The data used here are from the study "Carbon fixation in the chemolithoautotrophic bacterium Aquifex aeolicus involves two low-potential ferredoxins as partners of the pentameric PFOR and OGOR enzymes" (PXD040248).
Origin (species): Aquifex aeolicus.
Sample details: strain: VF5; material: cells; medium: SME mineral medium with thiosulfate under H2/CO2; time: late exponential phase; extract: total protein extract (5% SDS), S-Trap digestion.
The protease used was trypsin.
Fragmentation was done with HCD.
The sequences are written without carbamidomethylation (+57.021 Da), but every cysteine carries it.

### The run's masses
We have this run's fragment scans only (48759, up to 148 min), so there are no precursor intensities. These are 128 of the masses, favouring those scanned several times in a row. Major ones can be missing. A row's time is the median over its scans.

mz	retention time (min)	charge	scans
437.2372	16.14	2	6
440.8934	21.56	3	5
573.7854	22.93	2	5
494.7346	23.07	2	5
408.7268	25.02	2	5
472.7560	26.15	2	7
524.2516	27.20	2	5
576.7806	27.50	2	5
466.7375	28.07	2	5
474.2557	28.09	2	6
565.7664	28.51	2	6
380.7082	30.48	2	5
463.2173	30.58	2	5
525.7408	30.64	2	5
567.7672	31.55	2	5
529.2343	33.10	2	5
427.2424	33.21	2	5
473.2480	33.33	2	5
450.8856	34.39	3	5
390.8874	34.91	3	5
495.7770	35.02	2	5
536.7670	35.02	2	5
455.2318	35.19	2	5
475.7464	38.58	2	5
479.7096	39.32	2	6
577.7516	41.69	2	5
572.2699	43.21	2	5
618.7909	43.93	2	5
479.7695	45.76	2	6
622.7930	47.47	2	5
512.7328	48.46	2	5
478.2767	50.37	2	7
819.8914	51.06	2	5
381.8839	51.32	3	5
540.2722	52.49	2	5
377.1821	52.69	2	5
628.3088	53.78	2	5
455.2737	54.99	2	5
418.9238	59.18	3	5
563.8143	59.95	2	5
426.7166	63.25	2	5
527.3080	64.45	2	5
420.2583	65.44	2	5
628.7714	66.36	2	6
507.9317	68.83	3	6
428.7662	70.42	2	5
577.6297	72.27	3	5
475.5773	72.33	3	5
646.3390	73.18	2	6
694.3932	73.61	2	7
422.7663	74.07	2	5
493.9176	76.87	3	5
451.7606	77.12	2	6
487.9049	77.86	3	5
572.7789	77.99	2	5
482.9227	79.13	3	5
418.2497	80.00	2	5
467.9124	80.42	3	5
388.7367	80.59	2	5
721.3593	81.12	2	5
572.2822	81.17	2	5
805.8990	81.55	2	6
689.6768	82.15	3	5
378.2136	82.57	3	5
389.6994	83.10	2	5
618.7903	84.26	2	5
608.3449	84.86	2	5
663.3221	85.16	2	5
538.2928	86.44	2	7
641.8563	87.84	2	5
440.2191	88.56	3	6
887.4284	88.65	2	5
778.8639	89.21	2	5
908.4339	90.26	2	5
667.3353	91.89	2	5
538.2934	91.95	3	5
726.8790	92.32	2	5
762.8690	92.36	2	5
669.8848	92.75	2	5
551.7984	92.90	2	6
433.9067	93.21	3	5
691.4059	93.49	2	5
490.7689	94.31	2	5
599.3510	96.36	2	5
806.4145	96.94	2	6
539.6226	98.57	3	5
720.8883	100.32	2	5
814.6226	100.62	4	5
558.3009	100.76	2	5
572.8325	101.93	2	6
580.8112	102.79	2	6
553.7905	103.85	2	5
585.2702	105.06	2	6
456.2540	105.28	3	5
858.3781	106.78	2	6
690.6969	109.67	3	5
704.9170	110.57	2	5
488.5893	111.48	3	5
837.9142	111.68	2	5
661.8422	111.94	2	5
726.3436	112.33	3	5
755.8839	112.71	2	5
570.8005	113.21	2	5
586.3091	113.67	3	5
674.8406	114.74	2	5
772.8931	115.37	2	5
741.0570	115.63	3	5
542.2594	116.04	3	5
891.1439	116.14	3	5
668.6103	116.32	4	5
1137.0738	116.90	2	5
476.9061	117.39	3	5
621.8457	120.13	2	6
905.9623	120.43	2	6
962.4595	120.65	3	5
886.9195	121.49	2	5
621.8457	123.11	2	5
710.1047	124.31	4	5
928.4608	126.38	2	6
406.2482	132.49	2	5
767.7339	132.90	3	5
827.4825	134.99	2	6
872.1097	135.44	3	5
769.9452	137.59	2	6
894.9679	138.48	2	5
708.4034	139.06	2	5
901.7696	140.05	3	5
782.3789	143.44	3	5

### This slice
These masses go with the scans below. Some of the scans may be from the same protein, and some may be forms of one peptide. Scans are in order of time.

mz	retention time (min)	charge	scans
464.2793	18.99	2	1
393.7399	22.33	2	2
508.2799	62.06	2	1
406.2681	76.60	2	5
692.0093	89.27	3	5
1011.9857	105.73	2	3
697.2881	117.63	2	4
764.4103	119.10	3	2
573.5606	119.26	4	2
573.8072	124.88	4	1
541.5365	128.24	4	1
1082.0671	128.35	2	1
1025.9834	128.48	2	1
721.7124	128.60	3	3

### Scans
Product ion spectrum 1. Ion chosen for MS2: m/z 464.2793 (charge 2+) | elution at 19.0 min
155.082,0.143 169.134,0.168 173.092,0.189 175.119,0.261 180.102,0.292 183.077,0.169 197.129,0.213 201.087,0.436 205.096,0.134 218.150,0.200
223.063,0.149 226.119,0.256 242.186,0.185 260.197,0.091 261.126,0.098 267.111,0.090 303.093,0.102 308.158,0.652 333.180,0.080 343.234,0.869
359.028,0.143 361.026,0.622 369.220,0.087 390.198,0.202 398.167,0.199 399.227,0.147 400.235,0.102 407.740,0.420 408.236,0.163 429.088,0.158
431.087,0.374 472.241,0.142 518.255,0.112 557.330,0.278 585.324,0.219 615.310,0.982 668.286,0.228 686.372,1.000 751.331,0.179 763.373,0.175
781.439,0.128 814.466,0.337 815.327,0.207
Fragment annotation: y3 = 343.234; y5 = 557.330; y6 = 686.372; y7 = 814.466; y7(2+) = 407.740; b2 = 242.186; b5 = 585.324; b7 = 781.439; y7-NH3(2+) = 399.227; b6-NH3(2+) = 333.180; int KEVD = 472.241
Best match: IKEVDPVK
Certainty: 0.99
Also possible: none found

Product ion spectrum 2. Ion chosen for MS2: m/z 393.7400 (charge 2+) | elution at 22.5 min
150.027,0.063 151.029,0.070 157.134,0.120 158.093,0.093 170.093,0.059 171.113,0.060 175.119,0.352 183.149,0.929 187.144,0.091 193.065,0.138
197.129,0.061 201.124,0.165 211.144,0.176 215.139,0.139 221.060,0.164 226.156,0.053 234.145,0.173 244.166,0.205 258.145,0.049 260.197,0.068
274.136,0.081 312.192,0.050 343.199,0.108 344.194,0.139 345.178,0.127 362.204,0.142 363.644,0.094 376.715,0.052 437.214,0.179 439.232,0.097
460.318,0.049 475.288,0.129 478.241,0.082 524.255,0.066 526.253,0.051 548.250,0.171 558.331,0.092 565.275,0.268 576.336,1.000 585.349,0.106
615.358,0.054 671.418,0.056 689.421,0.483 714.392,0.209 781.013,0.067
Fragment annotation: y2 = 234.145; y3 = 362.204; y4 = 475.288; y5 = 576.336; y6 = 689.421; b2 = 211.144; b3 = 312.192; y3-H2O = 344.194; y3-NH3 = 345.178; y5-H2O = 558.331; a2 = 183.149; int IT-CO = 187.144; int IT-H2O = 197.129; int IT = 215.139; int TLQ = 343.199
Best match: PITLQSK
Certainty: 0.99
Also possible: none found

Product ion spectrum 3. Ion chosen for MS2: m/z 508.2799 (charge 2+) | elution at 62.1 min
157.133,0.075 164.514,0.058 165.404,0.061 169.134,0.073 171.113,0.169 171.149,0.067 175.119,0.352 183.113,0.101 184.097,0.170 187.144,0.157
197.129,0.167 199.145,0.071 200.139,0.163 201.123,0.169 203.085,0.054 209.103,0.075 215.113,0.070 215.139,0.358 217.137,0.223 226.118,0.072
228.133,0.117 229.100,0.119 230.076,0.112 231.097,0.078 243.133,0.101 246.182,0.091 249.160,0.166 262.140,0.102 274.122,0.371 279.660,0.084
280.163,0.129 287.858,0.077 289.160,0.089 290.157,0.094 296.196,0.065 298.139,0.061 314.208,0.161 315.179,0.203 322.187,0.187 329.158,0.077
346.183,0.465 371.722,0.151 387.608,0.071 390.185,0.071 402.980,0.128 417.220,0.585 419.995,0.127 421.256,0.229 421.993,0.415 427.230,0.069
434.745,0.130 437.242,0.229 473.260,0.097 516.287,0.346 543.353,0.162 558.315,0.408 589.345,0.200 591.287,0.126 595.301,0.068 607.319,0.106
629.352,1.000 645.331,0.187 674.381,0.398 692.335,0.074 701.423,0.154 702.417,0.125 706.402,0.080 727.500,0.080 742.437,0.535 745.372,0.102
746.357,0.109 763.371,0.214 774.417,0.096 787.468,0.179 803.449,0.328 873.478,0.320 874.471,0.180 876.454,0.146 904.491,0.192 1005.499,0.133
Fragment annotation: y1 = 175.119; y2 = 322.187; y3 = 421.256; y4 = 558.315; y4(2+) = 279.660; y5 = 629.352; y5(2+) = 315.179; y6 = 742.437; y6(2+) = 371.722; y7 = 873.478; y7(2+) = 437.242; b3 = 274.122; b6 = 595.301
Best match: AAMIAHVFR
Certainty: 0.99
Also possible: none found

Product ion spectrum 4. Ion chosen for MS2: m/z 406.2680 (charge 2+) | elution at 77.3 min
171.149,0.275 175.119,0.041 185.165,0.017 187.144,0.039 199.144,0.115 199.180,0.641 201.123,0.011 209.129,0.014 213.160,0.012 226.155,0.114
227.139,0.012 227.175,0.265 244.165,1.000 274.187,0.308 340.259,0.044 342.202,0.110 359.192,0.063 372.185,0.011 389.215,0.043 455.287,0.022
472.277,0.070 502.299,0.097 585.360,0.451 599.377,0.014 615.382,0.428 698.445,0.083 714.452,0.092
Fragment annotation: y2 = 244.165; y3 = 359.192; y4 = 472.277; y5 = 585.360; y6 = 698.445; b2 = 227.175; b3 = 340.259; y2-H2O = 226.155; y2-NH3 = 227.139; a2 = 199.180; int ILD = 342.202; int IILD = 455.287
Best match: LIILDPK
Certainty: 0.98
Also possible: none found
Probably co-isolated: VVLLDVR [z=2] - y1 = 175.119; b2 = 199.144; y2 = 274.187; y3 = 389.215; y4 = 502.299; y5 = 615.382; y6 = 714.452

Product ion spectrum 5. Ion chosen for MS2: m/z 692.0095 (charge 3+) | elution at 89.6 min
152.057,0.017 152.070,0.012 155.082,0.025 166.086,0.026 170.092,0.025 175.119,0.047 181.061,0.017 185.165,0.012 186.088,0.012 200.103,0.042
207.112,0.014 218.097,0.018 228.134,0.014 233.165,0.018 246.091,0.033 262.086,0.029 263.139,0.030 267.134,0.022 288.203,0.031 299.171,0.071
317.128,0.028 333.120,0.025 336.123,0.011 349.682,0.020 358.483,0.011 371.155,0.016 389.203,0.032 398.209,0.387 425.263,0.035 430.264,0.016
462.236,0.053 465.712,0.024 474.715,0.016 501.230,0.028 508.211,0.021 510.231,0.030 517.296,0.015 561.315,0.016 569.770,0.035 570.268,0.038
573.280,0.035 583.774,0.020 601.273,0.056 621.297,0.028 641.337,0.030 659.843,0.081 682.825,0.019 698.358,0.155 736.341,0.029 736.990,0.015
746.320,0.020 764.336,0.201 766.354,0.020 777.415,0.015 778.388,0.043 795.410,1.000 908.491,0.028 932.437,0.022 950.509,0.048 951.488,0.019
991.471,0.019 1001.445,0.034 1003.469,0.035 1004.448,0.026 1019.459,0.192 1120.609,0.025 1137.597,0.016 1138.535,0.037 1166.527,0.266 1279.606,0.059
Fragment annotation: y1 = 175.119; y2 = 288.203; y3 = 425.263; y5 = 641.337; y6 = 698.358; y6(2+) = 349.682; y7 = 795.410; y7(2+) = 398.209; y8 = 908.491; b5 = 601.273; b6 = 764.336; b8(2+) = 474.715; b9 = 1019.459; b9(2+) = 510.231; b10 = 1166.527; b11 = 1279.606; y7-NH3 = 778.388; y7-H2O(2+) = 389.203; b6-H2O = 746.320; b8-H2O(2+) = 465.712; b9-H2O = 1001.445; b9-H2O(2+) = 501.230; a2 = 207.112; a5 = 573.280; a6 = 736.341; a10 = 1138.535; int PG = 155.082; int AQ = 200.103; int PGSE = 371.155; int PGSEHL = 621.297
Best match: YAQTHYPSAFIPGSEHLR
Certainty: 0.99
Also possible: none found

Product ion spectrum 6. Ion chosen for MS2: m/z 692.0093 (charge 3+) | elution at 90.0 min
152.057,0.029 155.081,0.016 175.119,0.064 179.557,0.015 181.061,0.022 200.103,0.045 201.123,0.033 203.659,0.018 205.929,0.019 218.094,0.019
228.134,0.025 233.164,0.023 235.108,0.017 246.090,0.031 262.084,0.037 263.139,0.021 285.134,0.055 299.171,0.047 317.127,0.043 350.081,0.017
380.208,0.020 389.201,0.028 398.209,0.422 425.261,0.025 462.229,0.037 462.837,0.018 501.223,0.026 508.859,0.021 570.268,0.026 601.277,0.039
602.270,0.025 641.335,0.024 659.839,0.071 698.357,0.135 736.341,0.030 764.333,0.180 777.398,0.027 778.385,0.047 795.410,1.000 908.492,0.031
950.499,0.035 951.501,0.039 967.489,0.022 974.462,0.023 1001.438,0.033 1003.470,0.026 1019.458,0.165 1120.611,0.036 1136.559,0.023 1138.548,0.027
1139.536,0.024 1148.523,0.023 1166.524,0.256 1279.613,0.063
The same precursor as scan 5 and at about the same time. Recurring here: scan 5's b11, y1, y3, y5, y6, y7, y7(2+) and y8.
Fragment annotation: y1 = 175.119; y3 = 425.261; y5 = 641.335; y6 = 698.357; y7 = 795.410; y7(2+) = 398.209; y8 = 908.492; b2 = 235.108; b5 = 601.277; b6 = 764.333; b9 = 1019.458; b10 = 1166.524; b11 = 1279.613; y7-H2O = 777.398; y7-NH3 = 778.385; y7-H2O(2+) = 389.201; b9-H2O = 1001.438; b9-H2O(2+) = 501.223; b10-H2O = 1148.523; a6 = 736.341; int PG = 155.081; int AQ = 200.103
Best match: YAQTHYPSAFIPGSEHLR
Certainty: 0.99
Also possible: none found

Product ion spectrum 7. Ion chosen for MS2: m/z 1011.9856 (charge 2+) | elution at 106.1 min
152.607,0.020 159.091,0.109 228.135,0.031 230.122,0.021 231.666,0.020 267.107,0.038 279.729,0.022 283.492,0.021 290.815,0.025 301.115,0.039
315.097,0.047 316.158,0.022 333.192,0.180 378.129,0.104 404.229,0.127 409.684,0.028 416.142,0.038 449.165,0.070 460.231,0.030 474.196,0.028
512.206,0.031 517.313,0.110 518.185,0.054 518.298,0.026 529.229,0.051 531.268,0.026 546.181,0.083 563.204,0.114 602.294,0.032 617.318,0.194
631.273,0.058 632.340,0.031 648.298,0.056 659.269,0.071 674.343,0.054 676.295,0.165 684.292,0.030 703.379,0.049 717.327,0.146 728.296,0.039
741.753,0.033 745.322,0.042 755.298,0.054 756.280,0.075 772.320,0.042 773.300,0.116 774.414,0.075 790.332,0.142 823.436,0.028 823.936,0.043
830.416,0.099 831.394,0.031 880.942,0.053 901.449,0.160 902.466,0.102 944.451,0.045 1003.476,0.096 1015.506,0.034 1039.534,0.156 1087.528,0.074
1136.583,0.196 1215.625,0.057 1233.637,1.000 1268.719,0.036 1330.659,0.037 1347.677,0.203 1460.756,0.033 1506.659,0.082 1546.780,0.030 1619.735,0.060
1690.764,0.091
Fragment annotation: y2 = 333.192; y3 = 404.229; y4 = 517.313; y5 = 632.340; y6 = 703.379; y7 = 774.414; y8 = 902.466; y9 = 1039.534; y10 = 1136.583; y11 = 1233.637; y11(2+) = 617.318; y12 = 1347.677; y12(2+) = 674.343; y13 = 1460.756; y15(2+) = 823.436; y16(2+) = 880.942; b3 = 378.129; b4 = 449.165; b5 = 563.204; b6 = 676.295; b7 = 790.332; b14 = 1506.659; b15 = 1619.735; b16 = 1690.764; y11-H2O = 1215.625; y12-NH3 = 1330.659; b5-NH3 = 546.181; b6-NH3 = 659.269; b7-H2O = 772.320; b7-NH3 = 773.300; b14-NH3(2+) = 745.322; a6 = 648.298; p-NH3(2+) = 1003.476; int NL = 228.135; int DAN = 301.115; int DDAN = 416.142; int PPHQ = 460.231; int PPHQA = 531.268; Imm-W = 159.091; y15(2+) isotope = 823.936
Best match: FDDANLNPPHQAADIAWK
Certainty: 0.99
Also possible: none found

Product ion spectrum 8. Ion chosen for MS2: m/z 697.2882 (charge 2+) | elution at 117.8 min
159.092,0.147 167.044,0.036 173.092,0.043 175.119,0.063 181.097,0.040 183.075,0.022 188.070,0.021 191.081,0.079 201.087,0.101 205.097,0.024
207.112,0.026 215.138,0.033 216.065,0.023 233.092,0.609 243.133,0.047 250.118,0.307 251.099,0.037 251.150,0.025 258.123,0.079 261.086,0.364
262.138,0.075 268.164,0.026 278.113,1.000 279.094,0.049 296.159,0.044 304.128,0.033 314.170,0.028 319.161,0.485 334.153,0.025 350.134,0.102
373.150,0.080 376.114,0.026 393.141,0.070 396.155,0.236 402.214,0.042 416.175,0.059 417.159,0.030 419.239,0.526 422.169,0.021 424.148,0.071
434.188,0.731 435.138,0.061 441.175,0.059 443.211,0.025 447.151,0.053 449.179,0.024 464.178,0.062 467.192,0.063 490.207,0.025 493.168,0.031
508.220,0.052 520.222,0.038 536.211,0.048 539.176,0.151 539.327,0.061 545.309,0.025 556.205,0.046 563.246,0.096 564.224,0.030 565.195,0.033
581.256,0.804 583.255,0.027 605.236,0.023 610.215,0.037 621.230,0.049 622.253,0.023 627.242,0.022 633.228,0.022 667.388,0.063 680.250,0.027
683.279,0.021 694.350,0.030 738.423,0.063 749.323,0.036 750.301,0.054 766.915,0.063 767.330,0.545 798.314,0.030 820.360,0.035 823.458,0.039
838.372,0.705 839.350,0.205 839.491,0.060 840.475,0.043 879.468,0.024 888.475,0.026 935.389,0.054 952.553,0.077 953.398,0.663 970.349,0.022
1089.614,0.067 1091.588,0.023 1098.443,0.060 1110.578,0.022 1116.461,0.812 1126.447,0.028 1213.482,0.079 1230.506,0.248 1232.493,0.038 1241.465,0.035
Fragment annotation: y2 = 262.138; y3 = 319.161; y4 = 434.188; y5 = 581.256; y6 = 767.330; y7 = 838.372; y8 = 953.398; y9 = 1116.461; y10 = 1230.506; b2 = 278.113; b3 = 441.175; b4 = 556.205; b5 = 627.242; y4-H2O = 416.175; y4-NH3 = 417.159; y5-H2O = 563.246; y5-NH3 = 564.224; y6-H2O = 749.323; y6-NH3 = 750.301; y7-H2O = 820.360; y8-H2O = 935.389; y9-H2O = 1098.443; y10-NH3 = 1213.482; b2-NH3 = 261.086; b3-NH3 = 424.148; b4-NH3 = 539.176; b5-NH3 = 610.215; a2 = 250.118; int AW = 258.123; int WF = 334.153; int YDA = 350.134; int DAW = 373.150; int NYD = 393.141; int WFN[+0.9840] = 449.179; int NYDA = 464.178; int DAWF = 520.222; int YDAW = 536.211; Imm-W = 159.092
Best match: YNYDAWFN[+0.9840]GDK
Certainty: 0.99
Also possible: none found

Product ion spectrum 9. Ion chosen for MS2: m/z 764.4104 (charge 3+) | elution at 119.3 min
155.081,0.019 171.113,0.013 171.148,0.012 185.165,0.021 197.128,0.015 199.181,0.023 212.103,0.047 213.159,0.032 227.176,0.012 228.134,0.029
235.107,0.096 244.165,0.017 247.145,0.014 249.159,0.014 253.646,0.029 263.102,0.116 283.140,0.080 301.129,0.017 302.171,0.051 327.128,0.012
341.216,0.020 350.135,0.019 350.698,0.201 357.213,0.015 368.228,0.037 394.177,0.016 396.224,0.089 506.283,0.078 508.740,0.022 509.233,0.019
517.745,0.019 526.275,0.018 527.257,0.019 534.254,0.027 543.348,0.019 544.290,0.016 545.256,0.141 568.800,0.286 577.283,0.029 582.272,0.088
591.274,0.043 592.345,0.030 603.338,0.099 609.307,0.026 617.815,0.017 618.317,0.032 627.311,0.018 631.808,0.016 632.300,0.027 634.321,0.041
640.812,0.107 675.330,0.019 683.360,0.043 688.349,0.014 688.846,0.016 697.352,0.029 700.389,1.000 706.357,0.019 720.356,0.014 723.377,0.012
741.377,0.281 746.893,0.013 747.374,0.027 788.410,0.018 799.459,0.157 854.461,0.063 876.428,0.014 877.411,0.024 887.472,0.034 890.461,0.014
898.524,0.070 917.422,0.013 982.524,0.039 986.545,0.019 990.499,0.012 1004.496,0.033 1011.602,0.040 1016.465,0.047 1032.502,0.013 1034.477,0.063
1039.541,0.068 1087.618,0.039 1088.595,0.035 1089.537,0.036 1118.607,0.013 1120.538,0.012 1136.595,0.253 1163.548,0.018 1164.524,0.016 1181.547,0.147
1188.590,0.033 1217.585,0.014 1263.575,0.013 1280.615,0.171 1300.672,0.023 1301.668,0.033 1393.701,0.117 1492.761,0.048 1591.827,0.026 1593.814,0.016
Fragment annotation: y4 = 506.283; y4(2+) = 253.646; y5 = 603.338; y5(2+) = 302.171; y6 = 700.389; y6(2+) = 350.698; y7 = 799.459; y8 = 898.524; y9 = 1011.602; b3 = 357.213; b5 = 618.317; b6 = 747.374; b9 = 1034.477; b9(2+) = 517.745; b10 = 1181.547; b10(2+) = 591.274; b11 = 1280.615; b11(2+) = 640.812; b12 = 1393.701; b12(2+) = 697.352; b13 = 1492.761; b13(2+) = 746.893; b14 = 1591.827; y6-NH3 = 683.360; b9-H2O = 1016.465; b9-H2O(2+) = 508.740; b9-NH3(2+) = 509.233; b10-H2O = 1163.548; b10-NH3 = 1164.524; b10-H2O(2+) = 582.272; b11-NH3 = 1263.575; b11-H2O(2+) = 631.808; b11-NH3(2+) = 632.300; b12-H2O(2+) = 688.349; b12-NH3(2+) = 688.846; int VL-CO = 185.165; int VP = 197.128; int VL = 213.159; int FV = 247.145; int PPPPH = 526.275
Best match: KVENFEEGTFVLVVPPPPHR
Certainty: 0.99
Also possible: none found
Probably co-isolated: DFMPGGALPVPEGDK [z=2] - b2 = 263.102; y5 = 545.256; y7 = 741.377; y8 = 854.461; y10 = 982.524; y11 = 1039.541; y12 = 1136.595

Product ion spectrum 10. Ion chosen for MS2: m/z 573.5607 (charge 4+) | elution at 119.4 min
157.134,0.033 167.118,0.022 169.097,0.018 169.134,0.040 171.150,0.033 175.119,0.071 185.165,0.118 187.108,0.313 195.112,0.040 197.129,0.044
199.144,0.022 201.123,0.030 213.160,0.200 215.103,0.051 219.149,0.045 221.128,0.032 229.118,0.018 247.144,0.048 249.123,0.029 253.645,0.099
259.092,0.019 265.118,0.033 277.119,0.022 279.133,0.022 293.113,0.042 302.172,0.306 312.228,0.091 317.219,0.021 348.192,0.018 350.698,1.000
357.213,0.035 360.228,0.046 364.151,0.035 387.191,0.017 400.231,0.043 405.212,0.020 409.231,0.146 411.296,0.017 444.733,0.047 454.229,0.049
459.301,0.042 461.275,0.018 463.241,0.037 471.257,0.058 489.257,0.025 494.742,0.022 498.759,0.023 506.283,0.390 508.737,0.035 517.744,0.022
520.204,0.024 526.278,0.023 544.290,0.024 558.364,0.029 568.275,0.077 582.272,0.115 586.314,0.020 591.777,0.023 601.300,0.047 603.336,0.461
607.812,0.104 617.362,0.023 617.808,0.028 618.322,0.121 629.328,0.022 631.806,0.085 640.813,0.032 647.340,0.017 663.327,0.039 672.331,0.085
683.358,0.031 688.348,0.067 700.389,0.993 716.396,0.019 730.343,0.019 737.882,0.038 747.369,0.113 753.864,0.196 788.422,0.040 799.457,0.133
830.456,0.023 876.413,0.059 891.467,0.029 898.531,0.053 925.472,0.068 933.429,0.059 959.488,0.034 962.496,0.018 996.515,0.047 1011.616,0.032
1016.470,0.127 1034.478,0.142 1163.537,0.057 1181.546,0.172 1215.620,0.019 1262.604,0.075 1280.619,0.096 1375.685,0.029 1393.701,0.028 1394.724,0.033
Same neutral mass as scan 9, in a different charge state and at about the same time. Shared peaks include scan 9's y4(2+), y5, y5(2+), y6, y6(2+), y7, y8 and y9.
Fragment annotation: y1 = 175.119; y3 = 409.231; y4 = 506.283; y4(2+) = 253.645; y5 = 603.336; y5(2+) = 302.172; y6 = 700.389; y6(2+) = 350.698; y7 = 799.457; y7(2+) = 400.231; y8 = 898.531; y9 = 1011.616; b3 = 357.213; b4 = 471.257; b5 = 618.322; b6 = 747.369; b7 = 876.413; b8 = 933.429; b9 = 1034.478; b9(2+) = 517.744; b10 = 1181.546; b11 = 1280.619; b11(2+) = 640.813; b12 = 1393.701; y4-NH3 = 489.257; y5-NH3 = 586.314; y6-NH3 = 683.358; y17-NH3(2+) = 959.488; b4-NH3 = 454.229; b5-NH3 = 601.300; b6-NH3 = 730.343; b9-H2O = 1016.470; b9-H2O(2+) = 508.737; b10-H2O = 1163.537; b10-H2O(2+) = 582.272; b11-H2O = 1262.604; b11-H2O(2+) = 631.806; b12-H2O = 1375.685; b12-H2O(2+) = 688.348; b13-H2O(2+) = 737.882; int PP-CO = 167.118; int VP-CO = 169.134; int VV-CO = 171.150; int VL-CO = 185.165; int PP = 195.112; int VP = 197.129; int VV = 199.144; int VE-CO = 201.123; int VL = 213.160; int FV-CO = 219.149; int TF-CO = 221.128; int VE = 229.118; int FV = 247.144; int TF = 249.123; int EE = 259.092; int FE = 277.119; int VLV = 312.228; int TFV = 348.192; int FVL = 360.228; int GTFV = 405.212; int VLVV = 411.296; int TFVL = 461.275; int ENFE = 520.204; int PPPPH = 526.278
Best match: KVENFEEGTFVLVVPPPPHR
Certainty: 0.99
Also possible: none found
Probably co-isolated: DVYEAFAHDDIQGLK [z=3] - b2 = 215.103; y3 = 317.219; y5 = 558.364; y8 = 925.472; y9 = 996.515

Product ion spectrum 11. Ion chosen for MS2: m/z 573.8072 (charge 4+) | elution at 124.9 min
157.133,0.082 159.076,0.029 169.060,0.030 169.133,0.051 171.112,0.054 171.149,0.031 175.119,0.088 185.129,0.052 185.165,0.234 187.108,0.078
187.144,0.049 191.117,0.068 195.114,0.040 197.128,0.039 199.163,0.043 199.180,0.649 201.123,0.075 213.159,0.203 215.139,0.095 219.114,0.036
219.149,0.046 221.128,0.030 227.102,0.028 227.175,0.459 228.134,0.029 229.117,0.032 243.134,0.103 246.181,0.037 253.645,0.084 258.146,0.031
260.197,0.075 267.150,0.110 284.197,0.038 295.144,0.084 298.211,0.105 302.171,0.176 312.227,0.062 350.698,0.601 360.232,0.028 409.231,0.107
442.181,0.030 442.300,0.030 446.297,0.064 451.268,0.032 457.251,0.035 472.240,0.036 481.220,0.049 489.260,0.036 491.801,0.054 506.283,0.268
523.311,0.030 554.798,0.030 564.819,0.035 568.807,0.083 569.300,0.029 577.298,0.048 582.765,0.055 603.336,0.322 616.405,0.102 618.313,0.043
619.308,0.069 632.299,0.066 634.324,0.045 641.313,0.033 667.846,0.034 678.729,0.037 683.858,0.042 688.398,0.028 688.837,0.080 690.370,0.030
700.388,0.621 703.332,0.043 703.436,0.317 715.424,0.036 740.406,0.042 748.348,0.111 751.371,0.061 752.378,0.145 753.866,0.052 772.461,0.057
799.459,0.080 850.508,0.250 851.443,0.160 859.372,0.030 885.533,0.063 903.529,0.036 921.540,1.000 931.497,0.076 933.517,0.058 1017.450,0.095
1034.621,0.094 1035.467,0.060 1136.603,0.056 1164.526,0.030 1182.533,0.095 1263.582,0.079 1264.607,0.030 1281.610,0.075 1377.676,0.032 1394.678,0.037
Relative to scan 10, the neutral mass is about 0.99 Da heavier. The peaks in common include scan 10's y3, y4, y4(2+), y5, y5(2+), y6, y6(2+) and y7. Moved by the same mass: scan 10's b4 to 472.240, b5 to 619.308, b6 to 748.348, b9 to 1035.467, b10 to 1182.533.
Fragment annotation: y1 = 175.119; y3 = 409.231; y4 = 506.283; y4(2+) = 253.645; y5 = 603.336; y5(2+) = 302.171; y6 = 700.388; y6(2+) = 350.698; y7 = 799.459; b4 = 472.240; b5 = 619.308; b6 = 748.348; b9 = 1035.467; b10 = 1182.533; b11 = 1281.610; b12 = 1394.678; y4-NH3 = 489.260; b9-H2O = 1017.450; b10-H2O = 1164.526; b10-H2O(2+) = 582.765; b11-H2O = 1263.582; b11-H2O(2+) = 632.299; b12-H2O(2+) = 688.837; p-H2O(4+) = 569.300; int VLV = 312.227
Best match: KVEN[+0.9840]FEEGTFVLVVPPPPHR
Certainty: 0.95
Also possible: none found

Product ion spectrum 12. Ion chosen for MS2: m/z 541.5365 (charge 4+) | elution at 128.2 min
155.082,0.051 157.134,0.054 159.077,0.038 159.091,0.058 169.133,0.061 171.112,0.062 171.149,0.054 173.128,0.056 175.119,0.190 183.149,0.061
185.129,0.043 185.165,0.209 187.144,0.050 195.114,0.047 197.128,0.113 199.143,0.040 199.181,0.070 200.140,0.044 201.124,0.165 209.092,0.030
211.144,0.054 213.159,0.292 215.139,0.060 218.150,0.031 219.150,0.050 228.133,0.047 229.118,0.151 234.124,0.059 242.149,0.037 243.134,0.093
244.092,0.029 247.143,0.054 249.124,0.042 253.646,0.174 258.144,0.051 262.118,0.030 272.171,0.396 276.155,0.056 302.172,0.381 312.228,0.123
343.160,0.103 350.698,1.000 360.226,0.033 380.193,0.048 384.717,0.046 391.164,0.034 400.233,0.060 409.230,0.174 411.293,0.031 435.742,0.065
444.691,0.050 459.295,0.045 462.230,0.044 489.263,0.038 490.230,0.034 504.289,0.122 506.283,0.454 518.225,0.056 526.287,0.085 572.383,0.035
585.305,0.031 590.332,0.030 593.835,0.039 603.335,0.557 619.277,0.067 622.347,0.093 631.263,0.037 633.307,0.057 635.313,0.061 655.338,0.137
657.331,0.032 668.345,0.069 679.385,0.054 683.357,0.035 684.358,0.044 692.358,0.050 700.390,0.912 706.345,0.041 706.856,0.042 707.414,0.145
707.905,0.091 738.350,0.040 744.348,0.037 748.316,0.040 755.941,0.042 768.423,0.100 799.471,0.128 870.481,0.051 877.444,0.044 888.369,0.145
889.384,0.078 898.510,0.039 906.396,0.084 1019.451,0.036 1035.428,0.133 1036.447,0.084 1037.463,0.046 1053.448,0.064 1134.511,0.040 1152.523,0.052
Compared with scan 9, the neutral mass is about 128.09 Da lighter. The peaks in common include scan 9's y4, y4(2+), y5, y5(2+), y6 and y6(2+). Shifted by that mass: scan 9's b3 to 229.118 (b2 here), b5 to 490.230 (b4 here), b6 to 619.277 (b5 here), b9 to 906.396 (b8 here), b10 to 1053.448 (b9 here).
Fragment annotation: y1 = 175.119; y3 = 409.230; y4 = 506.283; y4(2+) = 253.646; y5 = 603.335; y5(2+) = 302.172; y6 = 700.390; y6(2+) = 350.698; y7(2+) = 400.233; b2 = 229.118; b3 = 343.160; b4 = 490.230; b5 = 619.277; b6 = 748.316; b8 = 906.396; b9 = 1053.448; b10 = 1152.523; y4-NH3 = 489.263; y6-NH3 = 683.357; b8-H2O = 888.369; b9-H2O = 1035.428; b10-H2O = 1134.511; a2 = 201.124; int GT = 159.077; int VP-CO = 169.133; int VV-CO = 171.149; int VL-CO = 185.165; int PP = 195.114; int VP = 197.128; int VV = 199.143; int VL = 213.159; int FV-CO = 219.150; int NF-CO = 234.124; int EN = 244.092; int FV = 247.143; int TF = 249.124; int NF = 262.118; int VLV = 312.228; int FVL = 360.226; int ENF = 391.164; int VLVV = 411.293; int FVLV = 459.295
Best match: VENFEEGTFVLVVPPPPHR
Certainty: 0.99
Also possible: none found

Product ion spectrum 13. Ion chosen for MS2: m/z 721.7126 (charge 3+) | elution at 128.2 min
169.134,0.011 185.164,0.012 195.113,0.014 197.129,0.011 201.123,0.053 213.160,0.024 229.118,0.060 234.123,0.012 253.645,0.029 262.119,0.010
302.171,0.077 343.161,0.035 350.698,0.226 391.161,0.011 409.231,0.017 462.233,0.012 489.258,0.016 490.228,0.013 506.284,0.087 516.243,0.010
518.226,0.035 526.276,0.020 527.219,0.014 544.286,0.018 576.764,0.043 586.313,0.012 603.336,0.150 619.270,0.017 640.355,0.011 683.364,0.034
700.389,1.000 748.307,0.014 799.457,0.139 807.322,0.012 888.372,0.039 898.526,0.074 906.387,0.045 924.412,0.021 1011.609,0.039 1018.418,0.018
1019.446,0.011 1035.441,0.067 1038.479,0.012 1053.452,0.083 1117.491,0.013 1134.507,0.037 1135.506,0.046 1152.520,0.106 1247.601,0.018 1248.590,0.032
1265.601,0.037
Same neutral mass as scan 12, in a different charge state and at about the same time. Shared peaks include that scan's b10, y3, y4, y4(2+), y5, y5(2+), y6 and y6(2+).
Fragment annotation: y3 = 409.231; y4 = 506.284; y4(2+) = 253.645; y5 = 603.336; y5(2+) = 302.171; y6 = 700.389; y6(2+) = 350.698; y7 = 799.457; y8 = 898.526; y9 = 1011.609; b2 = 229.118; b3 = 343.161; b4 = 490.228; b5 = 619.270; b8 = 906.387; b9 = 1053.452; b10 = 1152.520; b11 = 1265.601; y4-NH3 = 489.258; y5-NH3 = 586.313; y6-NH3 = 683.364; b8-H2O = 888.372; b9-H2O = 1035.441; b10-H2O = 1134.507; b11-H2O = 1247.601; a2 = 201.123; a4 = 462.233; int VP-CO = 169.134; int VL-CO = 185.164; int PP = 195.113; int VP = 197.129; int VL = 213.160; int NF-CO = 234.123; int NF = 262.119; int ENF = 391.161; int PPPPH = 526.276; b10-H2O isotope = 1135.506
Best match: VENFEEGTFVLVVPPPPHR
Certainty: 0.99
Also possible: none found

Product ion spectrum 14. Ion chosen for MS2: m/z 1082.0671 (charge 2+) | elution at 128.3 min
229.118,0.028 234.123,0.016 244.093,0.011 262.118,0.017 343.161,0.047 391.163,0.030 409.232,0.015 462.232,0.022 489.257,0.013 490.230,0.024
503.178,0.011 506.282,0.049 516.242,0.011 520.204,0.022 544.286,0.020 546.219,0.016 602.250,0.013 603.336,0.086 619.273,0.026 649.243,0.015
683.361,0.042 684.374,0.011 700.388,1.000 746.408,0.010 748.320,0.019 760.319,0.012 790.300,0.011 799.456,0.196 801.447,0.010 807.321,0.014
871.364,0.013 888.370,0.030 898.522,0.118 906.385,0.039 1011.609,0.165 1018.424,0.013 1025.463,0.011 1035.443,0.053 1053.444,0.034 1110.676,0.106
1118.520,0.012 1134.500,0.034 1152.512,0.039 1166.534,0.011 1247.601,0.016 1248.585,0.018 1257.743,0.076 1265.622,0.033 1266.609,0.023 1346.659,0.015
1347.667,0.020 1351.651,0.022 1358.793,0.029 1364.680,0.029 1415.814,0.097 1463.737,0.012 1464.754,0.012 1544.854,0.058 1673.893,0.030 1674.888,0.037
The same neutral mass as scan 12, at another charge and at about the same time. The peaks in common include that scan's b6, b8, b9, b10, y3, y4, y5 and y6.
Fragment annotation: y3 = 409.232; y4 = 506.282; y5 = 603.336; y6 = 700.388; y7 = 799.456; y8 = 898.522; y9 = 1011.609; y10 = 1110.676; y11 = 1257.743; y12 = 1358.793; y13 = 1415.814; y14 = 1544.854; y15 = 1673.893; b2 = 229.118; b3 = 343.161; b4 = 490.230; b5 = 619.273; b6 = 748.320; b8 = 906.385; b9 = 1053.444; b10 = 1152.512; b12 = 1364.680; b13 = 1463.737; y4-NH3 = 489.257; y6-NH3 = 683.361; b5-NH3 = 602.250; b8-H2O = 888.370; b9-H2O = 1035.443; b10-H2O = 1134.500; b11-H2O = 1247.601; b11-NH3 = 1248.585; b12-H2O = 1346.659; a4 = 462.232; a9 = 1025.463; int NF-CO = 234.123; int EN = 244.093; int NF = 262.118; int ENF = 391.163; int ENFE = 520.204; b12-H2O isotope = 1347.667; y15 isotope = 1674.888
Best match: VENFEEGTFVLVVPPPPHR
Certainty: 0.99
Also possible: none found

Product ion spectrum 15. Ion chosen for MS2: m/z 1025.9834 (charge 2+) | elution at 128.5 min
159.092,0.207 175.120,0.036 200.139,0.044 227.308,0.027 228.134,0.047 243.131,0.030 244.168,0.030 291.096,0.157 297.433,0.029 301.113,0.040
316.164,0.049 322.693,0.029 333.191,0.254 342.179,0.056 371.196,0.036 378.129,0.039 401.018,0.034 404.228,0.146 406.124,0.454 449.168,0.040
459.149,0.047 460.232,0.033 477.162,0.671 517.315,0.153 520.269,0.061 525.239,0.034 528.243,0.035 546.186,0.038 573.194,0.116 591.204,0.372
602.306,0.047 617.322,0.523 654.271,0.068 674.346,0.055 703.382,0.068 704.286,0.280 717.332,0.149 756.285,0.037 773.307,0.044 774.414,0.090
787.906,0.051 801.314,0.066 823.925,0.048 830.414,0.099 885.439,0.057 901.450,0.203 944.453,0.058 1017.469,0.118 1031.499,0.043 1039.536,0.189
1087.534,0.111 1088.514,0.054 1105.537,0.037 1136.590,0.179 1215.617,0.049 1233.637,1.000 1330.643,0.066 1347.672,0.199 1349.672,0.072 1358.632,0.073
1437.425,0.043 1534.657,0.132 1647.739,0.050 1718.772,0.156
Relative to scan 7, the neutral mass is about 28.00 Da heavier. The peaks in common include scan 7's y6, y7, y9, y10, y11, y11(2+), y12 and y12(2+). Moved by the same mass: scan 7's b3 to 406.124, b4 to 477.162, b5 to 591.204, b6 to 704.286, b14 to 1534.657.
Fragment annotation: y2 = 333.191; y3 = 404.228; y4 = 517.315; y6 = 703.382; y7 = 774.414; y9 = 1039.536; y9(2+) = 520.269; y10 = 1136.590; y11 = 1233.637; y11(2+) = 617.322; y12 = 1347.672; y12(2+) = 674.346; y14(2+) = 787.906; b2 = 291.096; b3 = 406.124; b4 = 477.162; b5 = 591.204; b6 = 704.286; b14 = 1534.657; b15 = 1647.739; b16 = 1718.772; y2-NH3 = 316.164; y8-NH3 = 885.439; y11-H2O = 1215.617; y12-NH3 = 1330.643; b4-H2O = 459.149; b5-H2O = 573.194; a3 = 378.129; a4 = 449.168; p-NH3(2+) = 1017.469; int NL-CO = 200.139; int NL = 228.134; int DAN = 301.113; int NLN = 342.179; int PPHQ = 460.232; int PPHQAA = 602.306; Imm-W = 159.092
Best match: [+27.9949]-FDDANLNPPHQAADIAWK
Certainty: 0.90
Also possible: none found

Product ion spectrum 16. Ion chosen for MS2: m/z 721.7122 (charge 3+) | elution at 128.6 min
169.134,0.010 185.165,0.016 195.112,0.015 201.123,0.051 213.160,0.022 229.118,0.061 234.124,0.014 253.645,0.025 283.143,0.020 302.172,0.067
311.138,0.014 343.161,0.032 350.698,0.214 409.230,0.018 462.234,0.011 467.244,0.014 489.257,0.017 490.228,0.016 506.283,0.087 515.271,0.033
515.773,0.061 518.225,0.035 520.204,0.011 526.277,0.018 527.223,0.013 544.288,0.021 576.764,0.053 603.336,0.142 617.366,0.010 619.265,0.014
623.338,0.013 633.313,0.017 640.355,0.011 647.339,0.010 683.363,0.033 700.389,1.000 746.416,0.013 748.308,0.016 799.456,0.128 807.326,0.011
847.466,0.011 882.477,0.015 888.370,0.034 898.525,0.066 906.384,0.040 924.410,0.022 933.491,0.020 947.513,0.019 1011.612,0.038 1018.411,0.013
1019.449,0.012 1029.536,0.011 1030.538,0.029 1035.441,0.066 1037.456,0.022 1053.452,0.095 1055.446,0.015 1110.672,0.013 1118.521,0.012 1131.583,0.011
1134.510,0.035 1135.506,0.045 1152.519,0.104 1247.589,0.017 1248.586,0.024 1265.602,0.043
Same precursor as scan 13 and at about the same time. Recurring here: scan 13's y4(2+), y5, y5(2+), y6, y6(2+), y7, y8 and y9.
Fragment annotation: y3 = 409.230; y4 = 506.283; y4(2+) = 253.645; y5 = 603.336; y5(2+) = 302.172; y6 = 700.389; y6(2+) = 350.698; y7 = 799.456; y8 = 898.525; y9 = 1011.612; y10 = 1110.672; b2 = 229.118; b3 = 343.161; b4 = 490.228; b5 = 619.265; b6 = 748.308; b8 = 906.384; b9 = 1053.452; b10 = 1152.519; b11 = 1265.602; y4-NH3 = 489.257; y6-NH3 = 683.363; b8-H2O = 888.370; b9-H2O = 1035.441; b10-H2O = 1134.510; b11-H2O = 1247.589; b11-NH3 = 1248.586; a2 = 201.123; a4 = 462.234; int VL-CO = 185.165; int PP = 195.112; int VL = 213.160; int ENFE = 520.204; int PPPPH = 526.277; b10-H2O isotope = 1135.506
Best match: VENFEEGTFVLVVPPPPHR
Certainty: 0.99
Also possible: none found

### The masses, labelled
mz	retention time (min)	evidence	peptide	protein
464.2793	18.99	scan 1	IKEVDPVK	dhsU
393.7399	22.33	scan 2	PITLQSK	dhsU
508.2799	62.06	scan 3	AAMIAHVFR	dhsU
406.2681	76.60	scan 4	LIILDPK	dhsU
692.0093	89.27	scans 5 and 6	YAQTHYPSAFIPGSEHLR	dhsU
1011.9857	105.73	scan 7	FDDANLNPPHQAADIAWK	dhsU
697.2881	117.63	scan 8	YNYDAWFN[+0.9840]GDK	dhsU
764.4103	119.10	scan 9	KVENFEEGTFVLVVPPPPHR	dhsU
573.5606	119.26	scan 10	KVENFEEGTFVLVVPPPPHR	dhsU
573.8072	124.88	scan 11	KVEN[+0.9840]FEEGTFVLVVPPPPHR	dhsU
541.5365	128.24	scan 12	VENFEEGTFVLVVPPPPHR	dhsU
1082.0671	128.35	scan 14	VENFEEGTFVLVVPPPPHR	dhsU
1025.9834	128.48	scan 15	[+27.9949]-FDDANLNPPHQAADIAWK	dhsU
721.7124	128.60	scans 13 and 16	VENFEEGTFVLVVPPPPHR	dhsU

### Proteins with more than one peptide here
- Scans 1, 2, 3, 4, 5, 6, 7, 8, 9, 10, 11, 12, 13, 14, 15 and 16: 9 peptides of Flavocytochrome C sulfide dehydrogenase (dhsU, O66598). These scans cover residues 148-158, 163-180, 184-203, 212-220, 228-234, 264-271, 283-300 and 315-321 of its 436 residues.